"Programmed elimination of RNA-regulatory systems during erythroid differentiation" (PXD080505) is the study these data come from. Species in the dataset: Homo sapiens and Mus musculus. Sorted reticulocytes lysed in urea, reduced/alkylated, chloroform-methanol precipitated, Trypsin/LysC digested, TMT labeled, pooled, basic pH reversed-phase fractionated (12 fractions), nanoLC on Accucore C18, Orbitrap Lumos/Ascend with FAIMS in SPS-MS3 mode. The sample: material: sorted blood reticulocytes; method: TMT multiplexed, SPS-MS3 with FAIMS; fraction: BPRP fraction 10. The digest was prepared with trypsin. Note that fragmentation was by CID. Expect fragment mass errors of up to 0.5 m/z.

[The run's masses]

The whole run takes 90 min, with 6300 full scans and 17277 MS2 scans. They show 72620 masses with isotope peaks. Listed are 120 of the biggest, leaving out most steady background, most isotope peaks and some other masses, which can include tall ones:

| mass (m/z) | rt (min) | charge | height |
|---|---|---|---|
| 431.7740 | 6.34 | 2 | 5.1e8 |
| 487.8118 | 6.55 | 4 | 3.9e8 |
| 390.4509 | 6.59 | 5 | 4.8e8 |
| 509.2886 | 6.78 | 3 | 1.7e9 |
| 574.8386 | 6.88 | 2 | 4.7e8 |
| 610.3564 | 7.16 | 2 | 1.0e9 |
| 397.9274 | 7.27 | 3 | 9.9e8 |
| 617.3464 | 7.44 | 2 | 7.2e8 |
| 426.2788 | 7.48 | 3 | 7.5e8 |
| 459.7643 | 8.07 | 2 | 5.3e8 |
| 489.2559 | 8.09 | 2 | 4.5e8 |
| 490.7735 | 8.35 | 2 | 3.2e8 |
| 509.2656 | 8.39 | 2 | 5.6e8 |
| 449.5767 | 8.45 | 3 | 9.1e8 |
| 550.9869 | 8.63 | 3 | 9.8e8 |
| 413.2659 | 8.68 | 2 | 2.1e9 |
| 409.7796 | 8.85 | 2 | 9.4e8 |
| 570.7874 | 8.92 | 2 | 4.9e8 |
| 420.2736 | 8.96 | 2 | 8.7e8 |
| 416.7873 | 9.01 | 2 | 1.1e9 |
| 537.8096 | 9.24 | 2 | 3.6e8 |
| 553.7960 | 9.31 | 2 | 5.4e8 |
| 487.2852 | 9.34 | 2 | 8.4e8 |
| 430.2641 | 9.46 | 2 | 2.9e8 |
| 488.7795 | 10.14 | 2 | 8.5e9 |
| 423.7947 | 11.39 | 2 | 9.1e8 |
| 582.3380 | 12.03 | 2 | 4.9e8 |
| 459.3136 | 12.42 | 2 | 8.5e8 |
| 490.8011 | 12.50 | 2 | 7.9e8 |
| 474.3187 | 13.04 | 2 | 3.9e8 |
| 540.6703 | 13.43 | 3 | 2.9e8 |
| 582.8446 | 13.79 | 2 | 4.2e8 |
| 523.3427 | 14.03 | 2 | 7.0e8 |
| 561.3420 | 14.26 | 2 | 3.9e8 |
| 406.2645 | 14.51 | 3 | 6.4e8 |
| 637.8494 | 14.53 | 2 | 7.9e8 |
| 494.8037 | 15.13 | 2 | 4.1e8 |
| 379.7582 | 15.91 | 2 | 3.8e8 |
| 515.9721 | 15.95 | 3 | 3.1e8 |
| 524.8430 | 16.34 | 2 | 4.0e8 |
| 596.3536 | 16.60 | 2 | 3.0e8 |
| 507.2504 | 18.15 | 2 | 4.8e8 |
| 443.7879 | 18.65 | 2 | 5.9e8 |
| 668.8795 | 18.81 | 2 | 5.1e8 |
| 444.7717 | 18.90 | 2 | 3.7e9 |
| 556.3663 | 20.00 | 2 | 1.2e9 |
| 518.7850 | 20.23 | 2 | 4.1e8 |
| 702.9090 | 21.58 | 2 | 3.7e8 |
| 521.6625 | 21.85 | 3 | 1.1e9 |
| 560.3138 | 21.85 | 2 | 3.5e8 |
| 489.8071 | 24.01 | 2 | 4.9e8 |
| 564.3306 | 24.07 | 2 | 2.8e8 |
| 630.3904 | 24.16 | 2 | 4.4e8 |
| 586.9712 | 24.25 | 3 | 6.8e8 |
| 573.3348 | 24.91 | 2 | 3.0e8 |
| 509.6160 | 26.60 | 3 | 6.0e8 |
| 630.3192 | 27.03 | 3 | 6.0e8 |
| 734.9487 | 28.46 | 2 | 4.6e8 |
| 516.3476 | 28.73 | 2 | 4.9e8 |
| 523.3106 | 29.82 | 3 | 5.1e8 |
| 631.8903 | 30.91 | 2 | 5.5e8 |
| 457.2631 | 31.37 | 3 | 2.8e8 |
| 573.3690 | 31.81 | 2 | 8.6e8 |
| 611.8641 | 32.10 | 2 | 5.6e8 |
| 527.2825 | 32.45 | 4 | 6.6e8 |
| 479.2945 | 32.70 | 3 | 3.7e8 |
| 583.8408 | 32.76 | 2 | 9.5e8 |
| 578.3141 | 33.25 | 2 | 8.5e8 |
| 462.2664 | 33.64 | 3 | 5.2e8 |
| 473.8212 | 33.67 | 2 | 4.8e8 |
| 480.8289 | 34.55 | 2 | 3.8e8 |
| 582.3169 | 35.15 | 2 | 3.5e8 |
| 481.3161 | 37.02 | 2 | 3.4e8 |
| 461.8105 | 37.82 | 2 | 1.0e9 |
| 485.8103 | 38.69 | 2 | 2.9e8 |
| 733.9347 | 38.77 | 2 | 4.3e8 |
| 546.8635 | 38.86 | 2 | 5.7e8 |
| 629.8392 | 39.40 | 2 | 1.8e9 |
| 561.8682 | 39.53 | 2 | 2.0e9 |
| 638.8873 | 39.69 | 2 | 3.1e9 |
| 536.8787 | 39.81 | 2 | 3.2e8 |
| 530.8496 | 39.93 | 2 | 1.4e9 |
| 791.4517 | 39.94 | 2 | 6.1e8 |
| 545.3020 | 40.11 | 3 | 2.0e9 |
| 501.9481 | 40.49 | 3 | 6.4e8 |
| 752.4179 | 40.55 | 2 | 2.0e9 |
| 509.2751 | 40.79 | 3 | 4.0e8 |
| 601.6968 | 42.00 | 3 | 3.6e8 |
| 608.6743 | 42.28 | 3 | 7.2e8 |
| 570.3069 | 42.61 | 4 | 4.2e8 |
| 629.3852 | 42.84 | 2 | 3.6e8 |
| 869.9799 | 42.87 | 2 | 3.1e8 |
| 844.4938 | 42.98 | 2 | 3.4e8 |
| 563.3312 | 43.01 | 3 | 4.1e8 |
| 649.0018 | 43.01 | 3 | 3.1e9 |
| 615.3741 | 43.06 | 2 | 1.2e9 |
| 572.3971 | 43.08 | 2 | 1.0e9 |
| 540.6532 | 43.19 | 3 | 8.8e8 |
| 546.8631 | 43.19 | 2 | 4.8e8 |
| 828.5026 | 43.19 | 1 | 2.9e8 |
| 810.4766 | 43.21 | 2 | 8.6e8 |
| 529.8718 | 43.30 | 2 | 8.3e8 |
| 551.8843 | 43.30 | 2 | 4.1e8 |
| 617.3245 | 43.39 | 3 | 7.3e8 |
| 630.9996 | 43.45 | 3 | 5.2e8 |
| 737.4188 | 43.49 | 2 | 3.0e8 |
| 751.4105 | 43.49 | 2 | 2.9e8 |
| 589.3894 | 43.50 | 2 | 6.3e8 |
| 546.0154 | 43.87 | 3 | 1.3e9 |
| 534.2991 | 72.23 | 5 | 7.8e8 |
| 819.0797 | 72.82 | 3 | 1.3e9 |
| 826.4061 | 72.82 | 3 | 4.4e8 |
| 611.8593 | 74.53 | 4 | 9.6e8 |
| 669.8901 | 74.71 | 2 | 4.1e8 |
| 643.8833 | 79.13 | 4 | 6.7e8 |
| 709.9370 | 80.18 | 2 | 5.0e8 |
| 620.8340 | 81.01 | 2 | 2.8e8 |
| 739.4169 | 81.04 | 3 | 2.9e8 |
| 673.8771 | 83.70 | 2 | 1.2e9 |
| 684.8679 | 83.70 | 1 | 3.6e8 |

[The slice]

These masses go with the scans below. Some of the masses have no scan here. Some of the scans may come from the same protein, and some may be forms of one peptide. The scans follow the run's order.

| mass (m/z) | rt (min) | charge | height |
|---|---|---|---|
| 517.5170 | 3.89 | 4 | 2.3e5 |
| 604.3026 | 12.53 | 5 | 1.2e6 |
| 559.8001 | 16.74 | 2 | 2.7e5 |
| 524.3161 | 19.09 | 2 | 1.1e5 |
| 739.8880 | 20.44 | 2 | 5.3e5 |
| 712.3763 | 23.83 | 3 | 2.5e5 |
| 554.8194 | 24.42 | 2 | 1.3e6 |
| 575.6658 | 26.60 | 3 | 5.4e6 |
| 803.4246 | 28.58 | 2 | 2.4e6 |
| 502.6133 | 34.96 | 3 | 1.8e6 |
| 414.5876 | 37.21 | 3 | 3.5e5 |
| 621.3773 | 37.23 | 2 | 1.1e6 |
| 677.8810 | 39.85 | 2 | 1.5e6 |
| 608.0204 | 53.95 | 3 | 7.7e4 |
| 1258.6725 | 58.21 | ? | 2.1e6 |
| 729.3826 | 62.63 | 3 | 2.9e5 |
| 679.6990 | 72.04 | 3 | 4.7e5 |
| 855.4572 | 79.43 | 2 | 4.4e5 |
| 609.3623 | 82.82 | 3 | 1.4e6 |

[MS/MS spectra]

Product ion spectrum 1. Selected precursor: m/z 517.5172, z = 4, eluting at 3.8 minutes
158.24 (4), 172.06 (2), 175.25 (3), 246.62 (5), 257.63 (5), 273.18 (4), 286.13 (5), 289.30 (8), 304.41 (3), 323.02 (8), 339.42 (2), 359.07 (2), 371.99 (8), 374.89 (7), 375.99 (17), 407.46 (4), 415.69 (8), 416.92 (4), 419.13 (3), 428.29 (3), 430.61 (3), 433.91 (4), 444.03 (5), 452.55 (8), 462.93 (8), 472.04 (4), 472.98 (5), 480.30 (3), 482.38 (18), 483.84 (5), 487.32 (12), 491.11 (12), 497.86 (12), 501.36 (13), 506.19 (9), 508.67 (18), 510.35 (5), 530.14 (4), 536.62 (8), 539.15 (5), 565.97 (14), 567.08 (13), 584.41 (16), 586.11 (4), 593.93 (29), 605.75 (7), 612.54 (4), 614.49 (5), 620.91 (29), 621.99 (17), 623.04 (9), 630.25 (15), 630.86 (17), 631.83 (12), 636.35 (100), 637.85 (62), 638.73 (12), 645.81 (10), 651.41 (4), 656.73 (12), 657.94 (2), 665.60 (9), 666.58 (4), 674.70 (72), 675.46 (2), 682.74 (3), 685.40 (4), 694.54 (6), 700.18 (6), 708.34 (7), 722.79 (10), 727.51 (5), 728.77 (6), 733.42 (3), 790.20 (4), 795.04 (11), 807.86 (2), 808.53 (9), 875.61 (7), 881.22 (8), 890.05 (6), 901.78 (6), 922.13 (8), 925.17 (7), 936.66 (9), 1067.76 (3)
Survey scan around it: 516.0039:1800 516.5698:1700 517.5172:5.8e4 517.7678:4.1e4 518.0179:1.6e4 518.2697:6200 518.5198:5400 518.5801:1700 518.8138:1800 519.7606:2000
Ion assignments: no ion series assigned
Rank 1: unknown

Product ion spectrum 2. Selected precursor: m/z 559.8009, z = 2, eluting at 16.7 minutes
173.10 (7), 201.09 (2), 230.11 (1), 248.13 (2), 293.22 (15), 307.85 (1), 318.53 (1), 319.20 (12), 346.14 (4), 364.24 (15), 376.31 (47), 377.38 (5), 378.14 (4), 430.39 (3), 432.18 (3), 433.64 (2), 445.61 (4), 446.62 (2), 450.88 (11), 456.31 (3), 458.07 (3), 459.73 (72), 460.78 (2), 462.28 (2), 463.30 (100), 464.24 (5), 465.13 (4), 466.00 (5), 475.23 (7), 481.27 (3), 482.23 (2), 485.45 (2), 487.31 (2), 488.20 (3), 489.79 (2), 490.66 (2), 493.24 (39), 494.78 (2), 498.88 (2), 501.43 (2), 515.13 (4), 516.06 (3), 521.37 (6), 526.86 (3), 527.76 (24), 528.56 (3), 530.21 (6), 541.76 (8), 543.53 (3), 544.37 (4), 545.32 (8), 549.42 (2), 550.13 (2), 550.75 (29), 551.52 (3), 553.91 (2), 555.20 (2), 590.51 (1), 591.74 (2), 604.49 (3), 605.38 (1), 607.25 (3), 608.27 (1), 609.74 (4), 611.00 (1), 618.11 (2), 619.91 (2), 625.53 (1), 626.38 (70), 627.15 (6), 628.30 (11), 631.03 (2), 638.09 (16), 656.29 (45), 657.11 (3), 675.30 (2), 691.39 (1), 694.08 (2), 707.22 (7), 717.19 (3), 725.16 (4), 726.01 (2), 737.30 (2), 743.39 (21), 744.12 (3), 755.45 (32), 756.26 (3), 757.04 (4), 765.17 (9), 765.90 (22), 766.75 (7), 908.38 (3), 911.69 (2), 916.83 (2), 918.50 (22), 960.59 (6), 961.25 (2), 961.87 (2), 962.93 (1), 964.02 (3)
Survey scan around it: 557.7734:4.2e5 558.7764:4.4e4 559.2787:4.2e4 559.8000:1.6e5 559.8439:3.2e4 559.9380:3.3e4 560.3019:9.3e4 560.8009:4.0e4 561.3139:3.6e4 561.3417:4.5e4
Ion assignments: 376.31 y1+ +K[TMT6plex], 463.30 y2+ +S, 626.38 y3+ +Y, 755.45 y4+ +E, 918.50 y5+ +Y, 459.73 y5++, 364.24 b3+ +SLY, 493.24 b4+ +E, 656.29 b5+ +Y, 743.39 b6+ +S, 450.88 y5-H2O++, 346.14 b3-H2O+, 475.23 b4-H2O+, 173.10 a2+, 628.30 a5+, 550.75 precursor-H2O++, 377.38 y1+ iso1, 464.24 y2+ iso1, 657.11 b5+ iso1, 756.26 y4+ iso1
Rank 1: SLYEYSK[TMT6plex] (99%)

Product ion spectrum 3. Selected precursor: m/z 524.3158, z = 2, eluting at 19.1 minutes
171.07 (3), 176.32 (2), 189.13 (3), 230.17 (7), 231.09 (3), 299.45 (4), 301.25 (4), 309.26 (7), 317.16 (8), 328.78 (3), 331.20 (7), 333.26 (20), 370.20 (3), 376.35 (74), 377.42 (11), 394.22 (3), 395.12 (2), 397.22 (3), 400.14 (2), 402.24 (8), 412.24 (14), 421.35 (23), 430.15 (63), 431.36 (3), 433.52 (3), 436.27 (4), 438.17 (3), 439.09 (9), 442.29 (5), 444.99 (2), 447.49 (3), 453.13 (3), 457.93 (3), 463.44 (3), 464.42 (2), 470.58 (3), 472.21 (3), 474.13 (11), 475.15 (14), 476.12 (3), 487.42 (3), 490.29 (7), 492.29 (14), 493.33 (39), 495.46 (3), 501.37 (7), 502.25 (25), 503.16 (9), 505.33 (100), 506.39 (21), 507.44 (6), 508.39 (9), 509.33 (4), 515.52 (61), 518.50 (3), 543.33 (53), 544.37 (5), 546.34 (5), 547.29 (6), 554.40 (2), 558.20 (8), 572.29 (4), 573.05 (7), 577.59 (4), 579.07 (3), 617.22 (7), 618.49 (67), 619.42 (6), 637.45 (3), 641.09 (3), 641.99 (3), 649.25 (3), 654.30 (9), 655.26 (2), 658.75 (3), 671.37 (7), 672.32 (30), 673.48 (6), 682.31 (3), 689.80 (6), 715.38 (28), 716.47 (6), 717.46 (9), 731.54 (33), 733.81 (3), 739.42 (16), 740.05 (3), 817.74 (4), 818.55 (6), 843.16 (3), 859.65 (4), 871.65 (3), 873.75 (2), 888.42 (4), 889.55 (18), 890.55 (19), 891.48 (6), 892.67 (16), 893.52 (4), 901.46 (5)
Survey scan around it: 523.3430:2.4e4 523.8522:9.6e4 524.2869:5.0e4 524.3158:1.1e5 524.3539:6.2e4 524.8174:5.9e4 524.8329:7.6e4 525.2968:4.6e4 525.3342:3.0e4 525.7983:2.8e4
Ion assignments: 376.35 y1+ +K[TMT6plex], 505.33 y2+ +E, 618.49 y3+ +L, 731.54 y4+ +L, 859.65 y5+ +Q, 474.13 y6++ +S, 189.13 b2+ +TS, 317.16 b3+ +Q, 430.15 b4+ +L, 543.33 b5+ +L, 672.32 b6+ +E, 421.35 y5-H2O++, 171.07 b2-H2O+, 412.24 b4-H2O+, 654.30 b6-H2O+, 515.52 precursor-H2O++, 377.42 y1+ iso1, 506.39 y2+ iso1, 544.37 b5+ iso1, 619.42 y3+ iso1, 673.48 b6+ iso1
Rank 1: TSQLLEK[TMT6plex] (99%)

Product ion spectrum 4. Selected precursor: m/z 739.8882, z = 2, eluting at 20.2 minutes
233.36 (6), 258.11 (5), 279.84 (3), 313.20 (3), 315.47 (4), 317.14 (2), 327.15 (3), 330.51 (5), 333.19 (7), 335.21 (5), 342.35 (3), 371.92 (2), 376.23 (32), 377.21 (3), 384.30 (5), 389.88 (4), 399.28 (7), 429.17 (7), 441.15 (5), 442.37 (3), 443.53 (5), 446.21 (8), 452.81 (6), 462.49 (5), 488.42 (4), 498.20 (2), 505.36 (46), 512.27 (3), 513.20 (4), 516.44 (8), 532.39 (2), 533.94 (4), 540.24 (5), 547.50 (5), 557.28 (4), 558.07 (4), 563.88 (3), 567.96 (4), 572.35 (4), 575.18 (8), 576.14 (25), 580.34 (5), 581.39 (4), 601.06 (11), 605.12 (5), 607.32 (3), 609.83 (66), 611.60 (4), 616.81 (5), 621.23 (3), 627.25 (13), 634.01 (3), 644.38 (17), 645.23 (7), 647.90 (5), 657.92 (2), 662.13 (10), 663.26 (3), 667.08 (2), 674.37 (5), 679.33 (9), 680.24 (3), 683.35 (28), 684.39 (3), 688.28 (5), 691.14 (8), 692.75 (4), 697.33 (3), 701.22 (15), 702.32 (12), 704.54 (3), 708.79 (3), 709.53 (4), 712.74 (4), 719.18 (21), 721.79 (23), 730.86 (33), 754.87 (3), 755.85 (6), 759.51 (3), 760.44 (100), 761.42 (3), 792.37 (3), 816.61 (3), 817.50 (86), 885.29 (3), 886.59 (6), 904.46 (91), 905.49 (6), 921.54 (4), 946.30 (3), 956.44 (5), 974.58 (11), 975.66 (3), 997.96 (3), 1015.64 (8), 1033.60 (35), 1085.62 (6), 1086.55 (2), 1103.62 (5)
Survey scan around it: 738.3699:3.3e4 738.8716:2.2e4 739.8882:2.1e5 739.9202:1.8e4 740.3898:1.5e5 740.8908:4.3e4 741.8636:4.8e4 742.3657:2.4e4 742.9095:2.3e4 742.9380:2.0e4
Ion assignments: 376.23 y1+ +K[TMT6plex], 505.36 y2+ +E, 576.14 y3+ +A, 760.44 y5+ +PS, 817.50 y6+ +G, 904.46 y7+ +S, 1033.60 y8+ +E, 609.83 y10++ +GQ, 683.35 y11++ +F, 446.21 b4+, 575.18 b5+ +E, 662.13 b6+ +S, 719.18 b7+ +G, 974.58 b10+ +PSA, 1015.64 y8-H2O+, 601.06 y10-H2O++, 429.17 b4-NH3+, 557.28 b5-H2O+, 644.38 b6-H2O+, 701.22 b7-H2O+, 885.29 b9-H2O+, 956.44 b10-H2O+, 730.86 precursor-H2O++, 377.21 y1+ iso1, 761.42 y5+ iso1, 905.49 y7+ iso1, 975.66 b10+ iso1
Rank 1: LFGQESGPSAEK[TMT6plex] (99%)

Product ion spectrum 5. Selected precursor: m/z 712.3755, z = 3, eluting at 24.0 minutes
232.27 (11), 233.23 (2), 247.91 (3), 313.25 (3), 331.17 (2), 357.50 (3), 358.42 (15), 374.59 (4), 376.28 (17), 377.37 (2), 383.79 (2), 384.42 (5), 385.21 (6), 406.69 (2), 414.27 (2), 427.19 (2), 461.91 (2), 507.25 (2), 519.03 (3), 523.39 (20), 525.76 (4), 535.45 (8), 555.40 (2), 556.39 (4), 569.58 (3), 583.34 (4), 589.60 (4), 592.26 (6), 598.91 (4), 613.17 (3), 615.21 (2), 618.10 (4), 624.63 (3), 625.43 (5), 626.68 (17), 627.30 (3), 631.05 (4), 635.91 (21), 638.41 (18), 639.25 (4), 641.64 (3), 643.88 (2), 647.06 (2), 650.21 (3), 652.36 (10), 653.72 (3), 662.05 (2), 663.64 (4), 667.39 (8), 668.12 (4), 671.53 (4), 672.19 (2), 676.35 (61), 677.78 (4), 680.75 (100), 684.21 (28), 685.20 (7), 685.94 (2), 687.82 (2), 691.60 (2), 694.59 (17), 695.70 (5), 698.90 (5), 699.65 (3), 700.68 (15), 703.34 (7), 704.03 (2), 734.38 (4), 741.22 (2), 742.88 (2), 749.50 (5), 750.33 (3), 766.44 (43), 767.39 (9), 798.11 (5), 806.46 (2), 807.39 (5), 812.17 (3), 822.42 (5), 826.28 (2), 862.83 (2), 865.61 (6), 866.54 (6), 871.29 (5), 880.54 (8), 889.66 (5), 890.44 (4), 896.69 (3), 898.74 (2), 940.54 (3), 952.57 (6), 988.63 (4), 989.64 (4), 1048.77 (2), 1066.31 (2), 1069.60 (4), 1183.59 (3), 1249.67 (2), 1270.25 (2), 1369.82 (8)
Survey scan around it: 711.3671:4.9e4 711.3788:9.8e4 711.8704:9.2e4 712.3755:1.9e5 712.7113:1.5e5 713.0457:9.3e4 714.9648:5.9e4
Ion assignments: 376.28 y1+ +K[TMT6plex], 523.39 y2+ +F, 638.41 y3+ +D, 766.44 y4+ +Q, 865.61 y5+ +V, 952.57 y6+ +S, 889.66 y13++, 583.34 b3+ +[TMT6plex]-QPQ, 940.54 b6+ +QTQ, 1069.60 b7+ +E, 1183.59 b8+ +N, 635.91 b9++ +S, 1369.82 b10+ +V, 676.35 b10-H2O++, 555.40 a3+, 358.42 b1+ or y1-H2O+, 377.37 y1+ iso1, 639.25 y3+ iso1, 767.39 y4+ iso1
Rank 1: [TMT6plex]-QPQQTQENSVQDFK[TMT6plex] (99%)

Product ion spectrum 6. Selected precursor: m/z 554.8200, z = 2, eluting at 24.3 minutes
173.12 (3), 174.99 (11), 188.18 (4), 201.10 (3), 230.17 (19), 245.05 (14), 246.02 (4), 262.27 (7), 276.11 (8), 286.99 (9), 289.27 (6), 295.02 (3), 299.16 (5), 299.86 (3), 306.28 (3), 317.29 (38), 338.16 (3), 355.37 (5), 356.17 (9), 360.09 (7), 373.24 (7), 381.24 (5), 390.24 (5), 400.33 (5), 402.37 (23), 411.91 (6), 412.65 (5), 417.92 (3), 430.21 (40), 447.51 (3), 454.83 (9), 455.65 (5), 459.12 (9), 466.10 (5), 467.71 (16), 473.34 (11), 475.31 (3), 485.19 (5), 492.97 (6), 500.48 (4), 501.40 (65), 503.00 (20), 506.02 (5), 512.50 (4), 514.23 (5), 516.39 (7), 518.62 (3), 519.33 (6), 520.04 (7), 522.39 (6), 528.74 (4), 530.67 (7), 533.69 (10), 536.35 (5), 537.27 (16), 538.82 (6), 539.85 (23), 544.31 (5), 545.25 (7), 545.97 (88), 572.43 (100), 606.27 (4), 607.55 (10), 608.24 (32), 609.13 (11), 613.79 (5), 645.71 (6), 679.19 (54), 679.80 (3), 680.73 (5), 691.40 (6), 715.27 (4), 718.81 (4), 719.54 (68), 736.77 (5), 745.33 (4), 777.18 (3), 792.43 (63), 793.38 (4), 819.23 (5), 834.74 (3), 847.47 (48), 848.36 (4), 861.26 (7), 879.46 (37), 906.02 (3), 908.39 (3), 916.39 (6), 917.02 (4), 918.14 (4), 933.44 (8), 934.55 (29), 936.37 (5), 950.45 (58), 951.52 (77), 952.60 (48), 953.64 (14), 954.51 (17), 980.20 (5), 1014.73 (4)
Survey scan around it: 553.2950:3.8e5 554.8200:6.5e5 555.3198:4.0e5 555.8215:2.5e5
Ion assignments: 174.99 y1+ +R, 262.27 y2+ +S, 390.24 y3+ +Q, 537.27 y4+ +F, 608.24 y5+ +A, 679.19 y6+ +A, 792.43 y7+ +I, 317.29 b1+ +[TMT6plex]-S, 430.21 b2+ +I, 501.40 b3+ +A, 572.43 b4+ +A, 719.54 b5+ +F, 847.47 b6+ +Q, 934.55 b7+ +S, 245.05 y2-NH3+, 519.33 y4-H2O+, 289.27 a1+, 402.37 a2+, 473.34 a3+, 545.97 precursor-H2O++, 609.13 y5+ iso1, 793.38 y7+ iso1, 848.36 b6+ iso1
Rank 1: [TMT6plex]-SIAAFQSR (99%)

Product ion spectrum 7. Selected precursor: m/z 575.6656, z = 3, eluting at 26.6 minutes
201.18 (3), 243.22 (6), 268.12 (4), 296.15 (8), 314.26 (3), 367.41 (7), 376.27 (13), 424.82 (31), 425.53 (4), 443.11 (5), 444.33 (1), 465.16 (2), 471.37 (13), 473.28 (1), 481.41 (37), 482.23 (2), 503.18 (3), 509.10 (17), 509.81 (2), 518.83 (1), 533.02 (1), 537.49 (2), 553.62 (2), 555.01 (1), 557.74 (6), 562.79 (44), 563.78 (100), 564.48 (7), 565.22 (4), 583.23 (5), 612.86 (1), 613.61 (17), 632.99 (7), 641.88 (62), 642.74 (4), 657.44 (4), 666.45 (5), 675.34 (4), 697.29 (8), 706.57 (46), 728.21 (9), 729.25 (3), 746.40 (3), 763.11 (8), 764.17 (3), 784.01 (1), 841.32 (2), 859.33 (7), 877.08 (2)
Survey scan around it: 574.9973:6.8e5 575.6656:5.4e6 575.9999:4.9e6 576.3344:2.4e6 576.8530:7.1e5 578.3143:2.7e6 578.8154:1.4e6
Ion assignments: 376.27 y1+ +K[TMT6plex], 367.41 y2++ +K[TMT6plex], 424.82 y3++ +D, 481.41 y4++ +I, 562.79 y5++ +Y, 613.61 y6++ +T, 641.88 y7++ +G, 706.57 y8++ +E, 471.37 y8+++, 763.11 y9++ +I, 509.10 y9+++, 201.18 b2+ +EA, 314.26 b3+ +I, 443.11 b4+ +E, 675.34 b10++, 697.29 y8-H2O++, 296.15 b3-H2O+, 583.23 b6-H2O+, 746.40 b7-H2O+
Rank 1: EAIEGTYIDK[TMT6plex]K[TMT6plex] (99%)

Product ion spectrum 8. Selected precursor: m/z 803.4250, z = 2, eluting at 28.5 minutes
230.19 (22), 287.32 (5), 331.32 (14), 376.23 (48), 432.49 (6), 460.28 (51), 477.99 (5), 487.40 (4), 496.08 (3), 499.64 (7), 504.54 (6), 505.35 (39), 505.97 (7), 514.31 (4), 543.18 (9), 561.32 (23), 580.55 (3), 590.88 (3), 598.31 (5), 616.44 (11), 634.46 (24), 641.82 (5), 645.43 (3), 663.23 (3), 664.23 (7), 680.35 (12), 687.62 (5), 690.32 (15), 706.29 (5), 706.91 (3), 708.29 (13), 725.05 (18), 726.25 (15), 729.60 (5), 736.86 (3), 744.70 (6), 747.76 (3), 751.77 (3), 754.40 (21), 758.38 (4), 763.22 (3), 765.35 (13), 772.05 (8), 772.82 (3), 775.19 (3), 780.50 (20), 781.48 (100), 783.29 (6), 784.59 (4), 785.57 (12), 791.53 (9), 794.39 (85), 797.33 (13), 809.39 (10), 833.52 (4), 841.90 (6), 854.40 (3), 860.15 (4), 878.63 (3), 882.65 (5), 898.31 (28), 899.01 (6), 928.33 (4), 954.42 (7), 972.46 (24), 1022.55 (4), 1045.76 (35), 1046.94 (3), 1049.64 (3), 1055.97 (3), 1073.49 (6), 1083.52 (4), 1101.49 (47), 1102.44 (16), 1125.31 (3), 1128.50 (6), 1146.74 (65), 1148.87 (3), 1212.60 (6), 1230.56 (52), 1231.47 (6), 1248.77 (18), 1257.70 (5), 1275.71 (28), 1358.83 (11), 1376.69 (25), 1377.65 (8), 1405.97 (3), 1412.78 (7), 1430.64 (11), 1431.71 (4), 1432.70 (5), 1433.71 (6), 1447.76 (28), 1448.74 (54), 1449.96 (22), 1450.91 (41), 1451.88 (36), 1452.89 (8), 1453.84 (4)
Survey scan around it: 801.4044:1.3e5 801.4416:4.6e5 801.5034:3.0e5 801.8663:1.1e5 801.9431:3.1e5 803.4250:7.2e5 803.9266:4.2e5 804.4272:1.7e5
Ion assignments: 376.23 y1+ +K[TMT6plex], 505.35 y2+ +E, 634.46 y3+ +E, 797.33 y4+ +Y, 898.31 y5+ +T, 1045.76 y6+ +F, 1146.74 y7+ +T, 1275.71 y8+ +E, 331.32 b1+ +[TMT6plex]-T, 460.28 b2+ +E, 561.32 b3+ +T, 708.29 b4+ +F, 809.39 b5+ +T, 972.46 b6+ +Y, 1101.49 b7+ +E, 1230.56 b8+ +E, 487.40 y2-H2O+, 616.44 y3-H2O+, 780.50 y4-NH3+, 1128.50 y7-H2O+, 1257.70 y8-H2O+, 543.18 b3-H2O+, 690.32 b4-H2O+, 791.53 b5-H2O+, 954.42 b6-H2O+, 1083.52 b7-H2O+, 1212.60 b8-H2O+, 680.35 a4+, 794.39 precursor-H2O++, 1046.94 y6+ iso1, 1102.44 b7+ iso1, 1231.47 b8+ iso1
Rank 1: [TMT6plex]-TETFTYEEK[TMT6plex] (99%)

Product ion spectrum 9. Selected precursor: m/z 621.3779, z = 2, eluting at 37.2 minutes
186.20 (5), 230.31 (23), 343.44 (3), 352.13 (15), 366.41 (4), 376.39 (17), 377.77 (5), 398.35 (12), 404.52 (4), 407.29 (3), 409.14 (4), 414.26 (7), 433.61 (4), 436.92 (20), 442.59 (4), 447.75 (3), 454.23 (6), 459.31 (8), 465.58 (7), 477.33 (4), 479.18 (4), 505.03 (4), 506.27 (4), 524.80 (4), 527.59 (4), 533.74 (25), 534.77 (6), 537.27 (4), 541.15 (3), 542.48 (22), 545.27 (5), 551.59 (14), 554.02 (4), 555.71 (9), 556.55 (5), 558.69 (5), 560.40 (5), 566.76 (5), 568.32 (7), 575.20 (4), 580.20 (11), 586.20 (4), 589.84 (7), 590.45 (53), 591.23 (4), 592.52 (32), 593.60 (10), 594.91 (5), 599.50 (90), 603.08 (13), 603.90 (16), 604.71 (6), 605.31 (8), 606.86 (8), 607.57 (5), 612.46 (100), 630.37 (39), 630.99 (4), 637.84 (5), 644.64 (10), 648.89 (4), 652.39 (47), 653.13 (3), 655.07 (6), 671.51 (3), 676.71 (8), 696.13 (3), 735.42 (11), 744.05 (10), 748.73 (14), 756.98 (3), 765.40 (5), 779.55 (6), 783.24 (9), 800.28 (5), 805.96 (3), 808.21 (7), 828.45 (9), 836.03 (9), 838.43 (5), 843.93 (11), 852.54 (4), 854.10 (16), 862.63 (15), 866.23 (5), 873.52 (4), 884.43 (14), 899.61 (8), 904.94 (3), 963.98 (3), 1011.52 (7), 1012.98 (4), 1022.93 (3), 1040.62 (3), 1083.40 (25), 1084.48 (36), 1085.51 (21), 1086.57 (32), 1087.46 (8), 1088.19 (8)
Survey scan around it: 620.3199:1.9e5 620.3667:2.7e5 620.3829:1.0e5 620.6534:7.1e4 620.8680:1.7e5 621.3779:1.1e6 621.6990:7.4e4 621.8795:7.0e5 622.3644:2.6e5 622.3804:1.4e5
Ion assignments: 376.39 y1+ +K[TMT6plex], 477.33 y2+ +T, 590.45 y3+ +L, 828.45 y5+ +TD[Cation:Na], 899.61 y6+ +A, 414.26 b2+ +[TMT6plex]-LA, 652.39 b4+ +TD[Cation:Na], 765.40 b5+ +L, 459.31 y2-H2O+, 612.46 precursor-H2O++
Rank 1: [TMT6plex]-LATDLTK[TMT6plex] with a sodium ion in place of a proton (+21.982 Da); the site is not settled (90%)

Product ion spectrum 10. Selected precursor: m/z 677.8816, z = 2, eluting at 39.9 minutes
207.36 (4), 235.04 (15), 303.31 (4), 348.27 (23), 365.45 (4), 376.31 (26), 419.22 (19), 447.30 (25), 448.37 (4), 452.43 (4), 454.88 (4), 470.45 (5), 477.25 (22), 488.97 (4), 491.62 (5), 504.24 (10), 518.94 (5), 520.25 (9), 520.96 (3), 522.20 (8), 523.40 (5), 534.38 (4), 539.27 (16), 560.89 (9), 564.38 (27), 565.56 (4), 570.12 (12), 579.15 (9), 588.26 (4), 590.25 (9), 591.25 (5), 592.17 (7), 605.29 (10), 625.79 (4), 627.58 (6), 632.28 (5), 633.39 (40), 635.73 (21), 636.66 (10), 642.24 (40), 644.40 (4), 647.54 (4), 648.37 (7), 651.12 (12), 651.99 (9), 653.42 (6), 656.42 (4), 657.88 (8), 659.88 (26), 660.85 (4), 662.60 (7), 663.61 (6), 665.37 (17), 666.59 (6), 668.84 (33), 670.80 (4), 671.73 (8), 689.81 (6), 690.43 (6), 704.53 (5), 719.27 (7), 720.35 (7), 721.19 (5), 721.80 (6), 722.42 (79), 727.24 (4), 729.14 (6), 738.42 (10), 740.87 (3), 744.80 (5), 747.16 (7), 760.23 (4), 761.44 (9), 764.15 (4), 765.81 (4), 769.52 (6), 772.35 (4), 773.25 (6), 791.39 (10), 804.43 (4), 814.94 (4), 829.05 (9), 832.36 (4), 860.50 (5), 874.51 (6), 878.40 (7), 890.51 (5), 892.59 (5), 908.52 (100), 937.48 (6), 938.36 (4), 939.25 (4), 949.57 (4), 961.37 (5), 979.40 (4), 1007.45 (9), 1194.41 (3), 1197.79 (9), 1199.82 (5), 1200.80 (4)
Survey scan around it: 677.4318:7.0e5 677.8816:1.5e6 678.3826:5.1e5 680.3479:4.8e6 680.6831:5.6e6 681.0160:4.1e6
Ion assignments: 376.31 y1+ +K[TMT6plex], 477.25 y2+ +T, 564.38 y3+ +S, 665.37 y4+ +T, 722.42 y5+ +G, 908.52 y6+ +W, 1007.45 y7+ +V, 504.24 y7++, 560.89 y8++ +L, 235.04 b2+ +YA, 348.27 b3+ +L, 447.30 b4+ +V, 633.39 b5+ +W, 690.43 b6+ +G, 791.39 b7+ +T, 878.40 b8+ +S, 648.37 y4-NH3+, 890.51 y6-H2O+, 860.50 b8-H2O+, 419.22 a4+, 668.84 precursor-H2O++, 448.37 b4+ iso1, 565.56 y3+ iso1
Rank 1: YALVWGTSTK[TMT6plex] (99%)

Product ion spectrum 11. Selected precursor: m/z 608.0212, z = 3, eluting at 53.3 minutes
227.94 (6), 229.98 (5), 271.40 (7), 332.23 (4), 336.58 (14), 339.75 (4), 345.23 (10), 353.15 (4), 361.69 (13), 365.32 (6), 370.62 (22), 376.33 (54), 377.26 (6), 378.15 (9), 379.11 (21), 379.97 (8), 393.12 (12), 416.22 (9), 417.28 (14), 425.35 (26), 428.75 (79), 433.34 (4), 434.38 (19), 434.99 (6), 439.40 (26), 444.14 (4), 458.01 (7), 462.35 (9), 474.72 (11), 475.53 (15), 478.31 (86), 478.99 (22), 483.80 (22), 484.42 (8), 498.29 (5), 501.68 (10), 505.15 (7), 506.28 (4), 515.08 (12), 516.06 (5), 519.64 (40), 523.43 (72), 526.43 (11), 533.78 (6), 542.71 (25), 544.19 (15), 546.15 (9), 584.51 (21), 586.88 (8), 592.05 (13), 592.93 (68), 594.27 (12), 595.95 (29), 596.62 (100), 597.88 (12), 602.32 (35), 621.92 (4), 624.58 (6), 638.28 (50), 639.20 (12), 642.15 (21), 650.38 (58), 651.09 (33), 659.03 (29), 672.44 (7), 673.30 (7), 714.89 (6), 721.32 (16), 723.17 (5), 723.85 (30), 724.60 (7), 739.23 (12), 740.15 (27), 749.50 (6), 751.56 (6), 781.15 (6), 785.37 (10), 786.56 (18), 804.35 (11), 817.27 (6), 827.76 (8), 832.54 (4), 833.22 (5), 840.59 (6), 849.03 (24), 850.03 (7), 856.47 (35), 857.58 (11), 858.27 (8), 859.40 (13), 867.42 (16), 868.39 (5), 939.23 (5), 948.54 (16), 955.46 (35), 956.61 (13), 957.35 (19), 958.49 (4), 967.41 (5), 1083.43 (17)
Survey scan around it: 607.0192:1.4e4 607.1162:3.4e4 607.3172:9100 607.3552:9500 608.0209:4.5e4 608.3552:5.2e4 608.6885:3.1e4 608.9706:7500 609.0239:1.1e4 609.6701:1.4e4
Ion assignments: 376.33 y1+ +K[TMT6plex], 523.43 y2+ +F, 638.28 y3+ +D, 739.23 y4+ +T, 867.42 y5+ +Q, 434.38 y5++, 483.80 y6++ +V, 519.64 y7++ +A, 672.44 b4+, 785.37 b5+ +I, 856.47 b6+ +A, 428.75 b6++, 955.46 b7+ +V, 478.31 b7++, 1083.43 b8+ +Q, 592.93 b9++ +T, 650.38 b10++ +D, 723.85 b11++ +F, 721.32 y4-H2O+, 602.32 precursor-H2O+++, 377.26 y1+ iso1, 639.20 y3+ iso1, 857.58 b6+ iso1, 868.39 y5+ iso1, 956.61 b7+ iso1
Rank 1: [TMT6plex]-LSQNIAVQTDFK[TMT6plex] (99%)

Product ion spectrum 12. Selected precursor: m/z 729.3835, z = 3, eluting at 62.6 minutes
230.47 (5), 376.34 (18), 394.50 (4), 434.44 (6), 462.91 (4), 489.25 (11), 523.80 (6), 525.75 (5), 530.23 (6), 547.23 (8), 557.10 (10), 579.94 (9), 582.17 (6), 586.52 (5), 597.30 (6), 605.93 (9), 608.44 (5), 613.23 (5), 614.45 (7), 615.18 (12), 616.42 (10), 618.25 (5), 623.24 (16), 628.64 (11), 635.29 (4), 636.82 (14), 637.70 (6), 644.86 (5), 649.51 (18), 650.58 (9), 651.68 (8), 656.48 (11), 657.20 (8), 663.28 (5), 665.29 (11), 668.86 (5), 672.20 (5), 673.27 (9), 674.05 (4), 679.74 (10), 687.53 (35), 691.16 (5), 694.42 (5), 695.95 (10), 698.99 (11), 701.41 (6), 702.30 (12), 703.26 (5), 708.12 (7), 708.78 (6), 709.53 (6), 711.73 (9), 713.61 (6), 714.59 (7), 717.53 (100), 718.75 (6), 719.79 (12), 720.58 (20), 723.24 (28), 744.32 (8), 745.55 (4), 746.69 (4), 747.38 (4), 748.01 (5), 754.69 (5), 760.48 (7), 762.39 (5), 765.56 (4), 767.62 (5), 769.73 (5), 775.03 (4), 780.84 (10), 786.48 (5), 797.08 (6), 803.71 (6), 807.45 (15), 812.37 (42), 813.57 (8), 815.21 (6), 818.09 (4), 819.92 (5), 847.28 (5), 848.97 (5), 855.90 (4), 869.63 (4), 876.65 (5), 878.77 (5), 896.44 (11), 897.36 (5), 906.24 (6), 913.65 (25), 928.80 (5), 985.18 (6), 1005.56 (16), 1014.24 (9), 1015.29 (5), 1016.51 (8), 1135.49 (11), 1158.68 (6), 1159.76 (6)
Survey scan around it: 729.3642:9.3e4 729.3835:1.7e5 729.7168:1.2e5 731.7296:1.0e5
Ion assignments: 376.34 y1+ +K[TMT6plex], 489.25 y2+ +L, 649.51 y3+ +C[Carbamidomethyl], 812.37 y4+ +Y, 913.65 y5+ +T, 719.79 y9++, 819.92 y11++ +LS, 747.38 b5+, 1135.49 b8+ +NC[Carbamidomethyl]N, 636.82 b9++ +H, 687.53 b10++ +T, 723.24 precursor-H2O+++, 650.58 y3+ iso1, 813.57 y4+ iso1
Rank 1: [TMT6plex]-FGILSNC[Carbamidomethyl]NHTYC[Carbamidomethyl]LK[TMT6plex] selected as M+1 (99%)

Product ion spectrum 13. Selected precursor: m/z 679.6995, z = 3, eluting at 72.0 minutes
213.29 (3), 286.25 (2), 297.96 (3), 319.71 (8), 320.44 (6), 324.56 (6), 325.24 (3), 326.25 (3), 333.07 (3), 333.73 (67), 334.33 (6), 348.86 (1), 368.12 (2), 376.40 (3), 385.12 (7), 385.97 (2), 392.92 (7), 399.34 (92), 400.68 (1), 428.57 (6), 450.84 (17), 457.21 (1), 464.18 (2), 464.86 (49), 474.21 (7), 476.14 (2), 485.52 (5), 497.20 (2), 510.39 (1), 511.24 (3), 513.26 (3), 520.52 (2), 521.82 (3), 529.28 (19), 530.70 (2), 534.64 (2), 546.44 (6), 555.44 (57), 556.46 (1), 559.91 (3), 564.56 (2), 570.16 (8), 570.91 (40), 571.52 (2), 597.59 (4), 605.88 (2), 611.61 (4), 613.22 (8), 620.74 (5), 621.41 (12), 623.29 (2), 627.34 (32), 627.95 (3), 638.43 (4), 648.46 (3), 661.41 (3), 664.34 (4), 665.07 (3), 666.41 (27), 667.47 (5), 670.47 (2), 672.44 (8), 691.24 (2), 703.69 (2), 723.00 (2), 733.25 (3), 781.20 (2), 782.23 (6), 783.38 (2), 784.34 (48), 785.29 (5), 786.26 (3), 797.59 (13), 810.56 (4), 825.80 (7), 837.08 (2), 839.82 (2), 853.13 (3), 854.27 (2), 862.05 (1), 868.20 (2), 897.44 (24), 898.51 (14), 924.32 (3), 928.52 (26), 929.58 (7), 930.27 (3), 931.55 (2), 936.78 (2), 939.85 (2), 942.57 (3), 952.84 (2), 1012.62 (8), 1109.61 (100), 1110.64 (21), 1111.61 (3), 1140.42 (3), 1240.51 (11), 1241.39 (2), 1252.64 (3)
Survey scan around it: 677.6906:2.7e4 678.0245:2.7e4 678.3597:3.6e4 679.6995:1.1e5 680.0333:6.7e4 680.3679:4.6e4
Ion assignments: 474.21 y4+, 784.34 y7+ +PNV, 897.44 y8+ +L, 1012.62 y9+ +D, 1109.61 y10+ +P, 555.44 y10++, 1240.51 y11+ +M, 529.28 b3+ +[TMT6plex]-VVT, 666.41 b4+ +H, 333.73 b4++, 399.34 b5++ +M, 928.52 b6+ +M, 464.86 b6++, 513.26 b7++ +P, 570.91 b8++ +D, 627.34 b9++ +L, 648.46 b4-H2O+, 638.43 a4+, 667.47 b4+ iso1, 785.29 y7+ iso1, 898.51 y8+ iso1, 929.58 b6+ iso1, 1110.64 y10+ iso1, 1241.39 y11+ iso1
Rank 1: [TMT6plex]-VVTHMMPDLPNVGLER (99%)

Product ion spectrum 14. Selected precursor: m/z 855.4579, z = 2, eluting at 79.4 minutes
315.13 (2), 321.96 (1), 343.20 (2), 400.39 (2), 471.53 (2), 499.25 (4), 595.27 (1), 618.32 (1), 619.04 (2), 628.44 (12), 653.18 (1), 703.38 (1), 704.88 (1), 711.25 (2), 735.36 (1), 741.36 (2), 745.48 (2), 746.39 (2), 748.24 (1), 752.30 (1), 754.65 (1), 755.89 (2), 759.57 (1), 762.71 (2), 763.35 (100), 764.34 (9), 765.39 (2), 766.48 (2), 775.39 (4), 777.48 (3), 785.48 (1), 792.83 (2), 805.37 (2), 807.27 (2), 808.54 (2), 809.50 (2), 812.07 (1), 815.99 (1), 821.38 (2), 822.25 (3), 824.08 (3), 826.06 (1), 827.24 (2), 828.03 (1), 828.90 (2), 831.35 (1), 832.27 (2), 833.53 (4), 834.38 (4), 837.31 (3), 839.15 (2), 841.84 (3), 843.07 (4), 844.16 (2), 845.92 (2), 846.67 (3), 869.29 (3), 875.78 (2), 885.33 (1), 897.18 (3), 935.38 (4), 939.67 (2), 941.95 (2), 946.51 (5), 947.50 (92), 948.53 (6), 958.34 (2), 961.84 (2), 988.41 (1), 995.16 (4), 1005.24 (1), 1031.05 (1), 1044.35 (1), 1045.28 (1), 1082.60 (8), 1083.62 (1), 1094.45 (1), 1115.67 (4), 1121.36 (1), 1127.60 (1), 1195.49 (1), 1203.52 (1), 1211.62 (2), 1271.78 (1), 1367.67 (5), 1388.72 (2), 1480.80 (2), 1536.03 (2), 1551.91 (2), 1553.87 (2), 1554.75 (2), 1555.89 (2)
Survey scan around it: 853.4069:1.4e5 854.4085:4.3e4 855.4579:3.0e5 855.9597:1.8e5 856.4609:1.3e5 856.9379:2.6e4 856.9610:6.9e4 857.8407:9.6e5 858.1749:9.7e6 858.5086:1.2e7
Ion assignments: 763.35 y7+, 935.38 y9+ +GD, 1082.60 y10+ +F, 1211.62 y11+ +E, 1367.67 y13+ +GV, 400.39 b2+ +[TMT6plex]-LG, 499.25 b3+ +V, 628.44 b4+ +E, 775.39 b5+ +F, 947.50 b7+ +GD, 1115.67 b9+ +PA, 1388.72 b12+ +SSV, 1536.03 b13+ +F, 745.48 y7-H2O+, 846.67 precursor-H2O++, 764.34 y7+ iso1, 948.53 b7+ iso1, 1083.62 y10+ iso1
Rank 1: [TMT6plex]-LGVEFGDPASSVFR (99%)

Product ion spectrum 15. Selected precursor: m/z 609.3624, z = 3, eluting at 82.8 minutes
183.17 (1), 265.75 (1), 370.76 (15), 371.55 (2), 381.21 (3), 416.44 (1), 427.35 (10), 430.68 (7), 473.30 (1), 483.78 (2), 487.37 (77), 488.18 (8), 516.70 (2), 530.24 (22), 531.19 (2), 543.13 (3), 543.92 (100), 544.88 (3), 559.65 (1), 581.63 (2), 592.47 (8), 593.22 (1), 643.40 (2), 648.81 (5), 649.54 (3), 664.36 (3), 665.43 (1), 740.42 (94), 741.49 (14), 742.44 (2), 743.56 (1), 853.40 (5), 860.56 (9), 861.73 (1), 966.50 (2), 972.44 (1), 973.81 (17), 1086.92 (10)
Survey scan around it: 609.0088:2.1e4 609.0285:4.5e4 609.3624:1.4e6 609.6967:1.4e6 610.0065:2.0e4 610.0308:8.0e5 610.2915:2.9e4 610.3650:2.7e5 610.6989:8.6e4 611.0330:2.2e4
Ion assignments: 530.24 y5+, 643.40 y6+ +I, 740.42 y7+ +P, 370.76 y7++, 853.40 y8+ +L, 427.35 y8++, 966.50 y9+ +L, 664.36 b4+, 381.21 b5++ +P, 860.56 b6+ +V, 430.68 b6++, 487.37 b7++ +L, 543.92 b8++ +L, 592.47 b9++ +P, 648.81 b10++ +I, 531.19 y5+ iso1, 665.43 b4+ iso1, 741.49 y7+ iso1, 861.73 b6+ iso1
Rank 1: [TMT6plex]-SVTFPVLLPIPGSNR (99%)

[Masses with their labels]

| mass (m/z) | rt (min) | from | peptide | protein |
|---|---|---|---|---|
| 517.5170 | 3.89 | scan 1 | unlabelled | - |
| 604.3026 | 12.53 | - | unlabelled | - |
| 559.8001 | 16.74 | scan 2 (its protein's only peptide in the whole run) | SLYEYSK[TMT6plex] | Daglb (rests on one peptide) |
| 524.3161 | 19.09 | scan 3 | TSQLLEK[TMT6plex] | Dctn1 |
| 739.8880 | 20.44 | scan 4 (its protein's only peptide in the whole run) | LFGQESGPSAEK[TMT6plex] | Fundc2 (rests on one peptide) |
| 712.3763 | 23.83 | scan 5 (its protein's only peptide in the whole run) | [TMT6plex]-QPQQTQENSVQDFK[TMT6plex] | Usp33 (rests on one peptide) |
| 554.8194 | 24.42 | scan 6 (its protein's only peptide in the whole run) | [TMT6plex]-SIAAFQSR | ALOXE3 (rests on one peptide) |
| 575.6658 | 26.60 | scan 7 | EAIEGTYIDK[TMT6plex]K[TMT6plex] | Rps11 |
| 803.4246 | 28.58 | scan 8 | [TMT6plex]-TETFTYEEK[TMT6plex] | Trak2 |
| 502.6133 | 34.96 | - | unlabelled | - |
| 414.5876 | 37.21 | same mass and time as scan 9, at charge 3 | [TMT6plex]-LATDLTK[TMT6plex], carrying a sodium ion in place of a proton (+21.982 Da) at an undetermined site | Alb |
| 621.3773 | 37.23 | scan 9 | [TMT6plex]-LATDLTK[TMT6plex] + a sodium ion in place of a proton (+21.982 Da) (site open) | Alb |
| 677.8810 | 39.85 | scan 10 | YALVWGTSTK[TMT6plex] | Drg2 |
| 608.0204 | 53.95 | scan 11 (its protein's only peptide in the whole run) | [TMT6plex]-LSQNIAVQTDFK[TMT6plex] | Rnf214 (rests on one peptide) |
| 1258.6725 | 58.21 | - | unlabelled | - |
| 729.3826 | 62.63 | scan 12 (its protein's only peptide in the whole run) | [TMT6plex]-FGILSNC[Carbamidomethyl]NHTYC[Carbamidomethyl]LK[TMT6plex] selected as M+1 | Mkrn1 (rests on one peptide) |
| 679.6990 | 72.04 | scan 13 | [TMT6plex]-VVTHMMPDLPNVGLER | Elp3 |
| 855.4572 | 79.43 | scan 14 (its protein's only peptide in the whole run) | [TMT6plex]-LGVEFGDPASSVFR | Pde12 (rests on one peptide) |
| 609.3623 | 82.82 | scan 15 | [TMT6plex]-SVTFPVLLPIPGSNR | Trak2 |

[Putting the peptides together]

- Scans 8 and 15: 2 peptides of Trafficking protein, kinesin binding 2 (Trak2, Q6P9N8). These scans cover residues 236-244 and 417-431 of its 913 residues.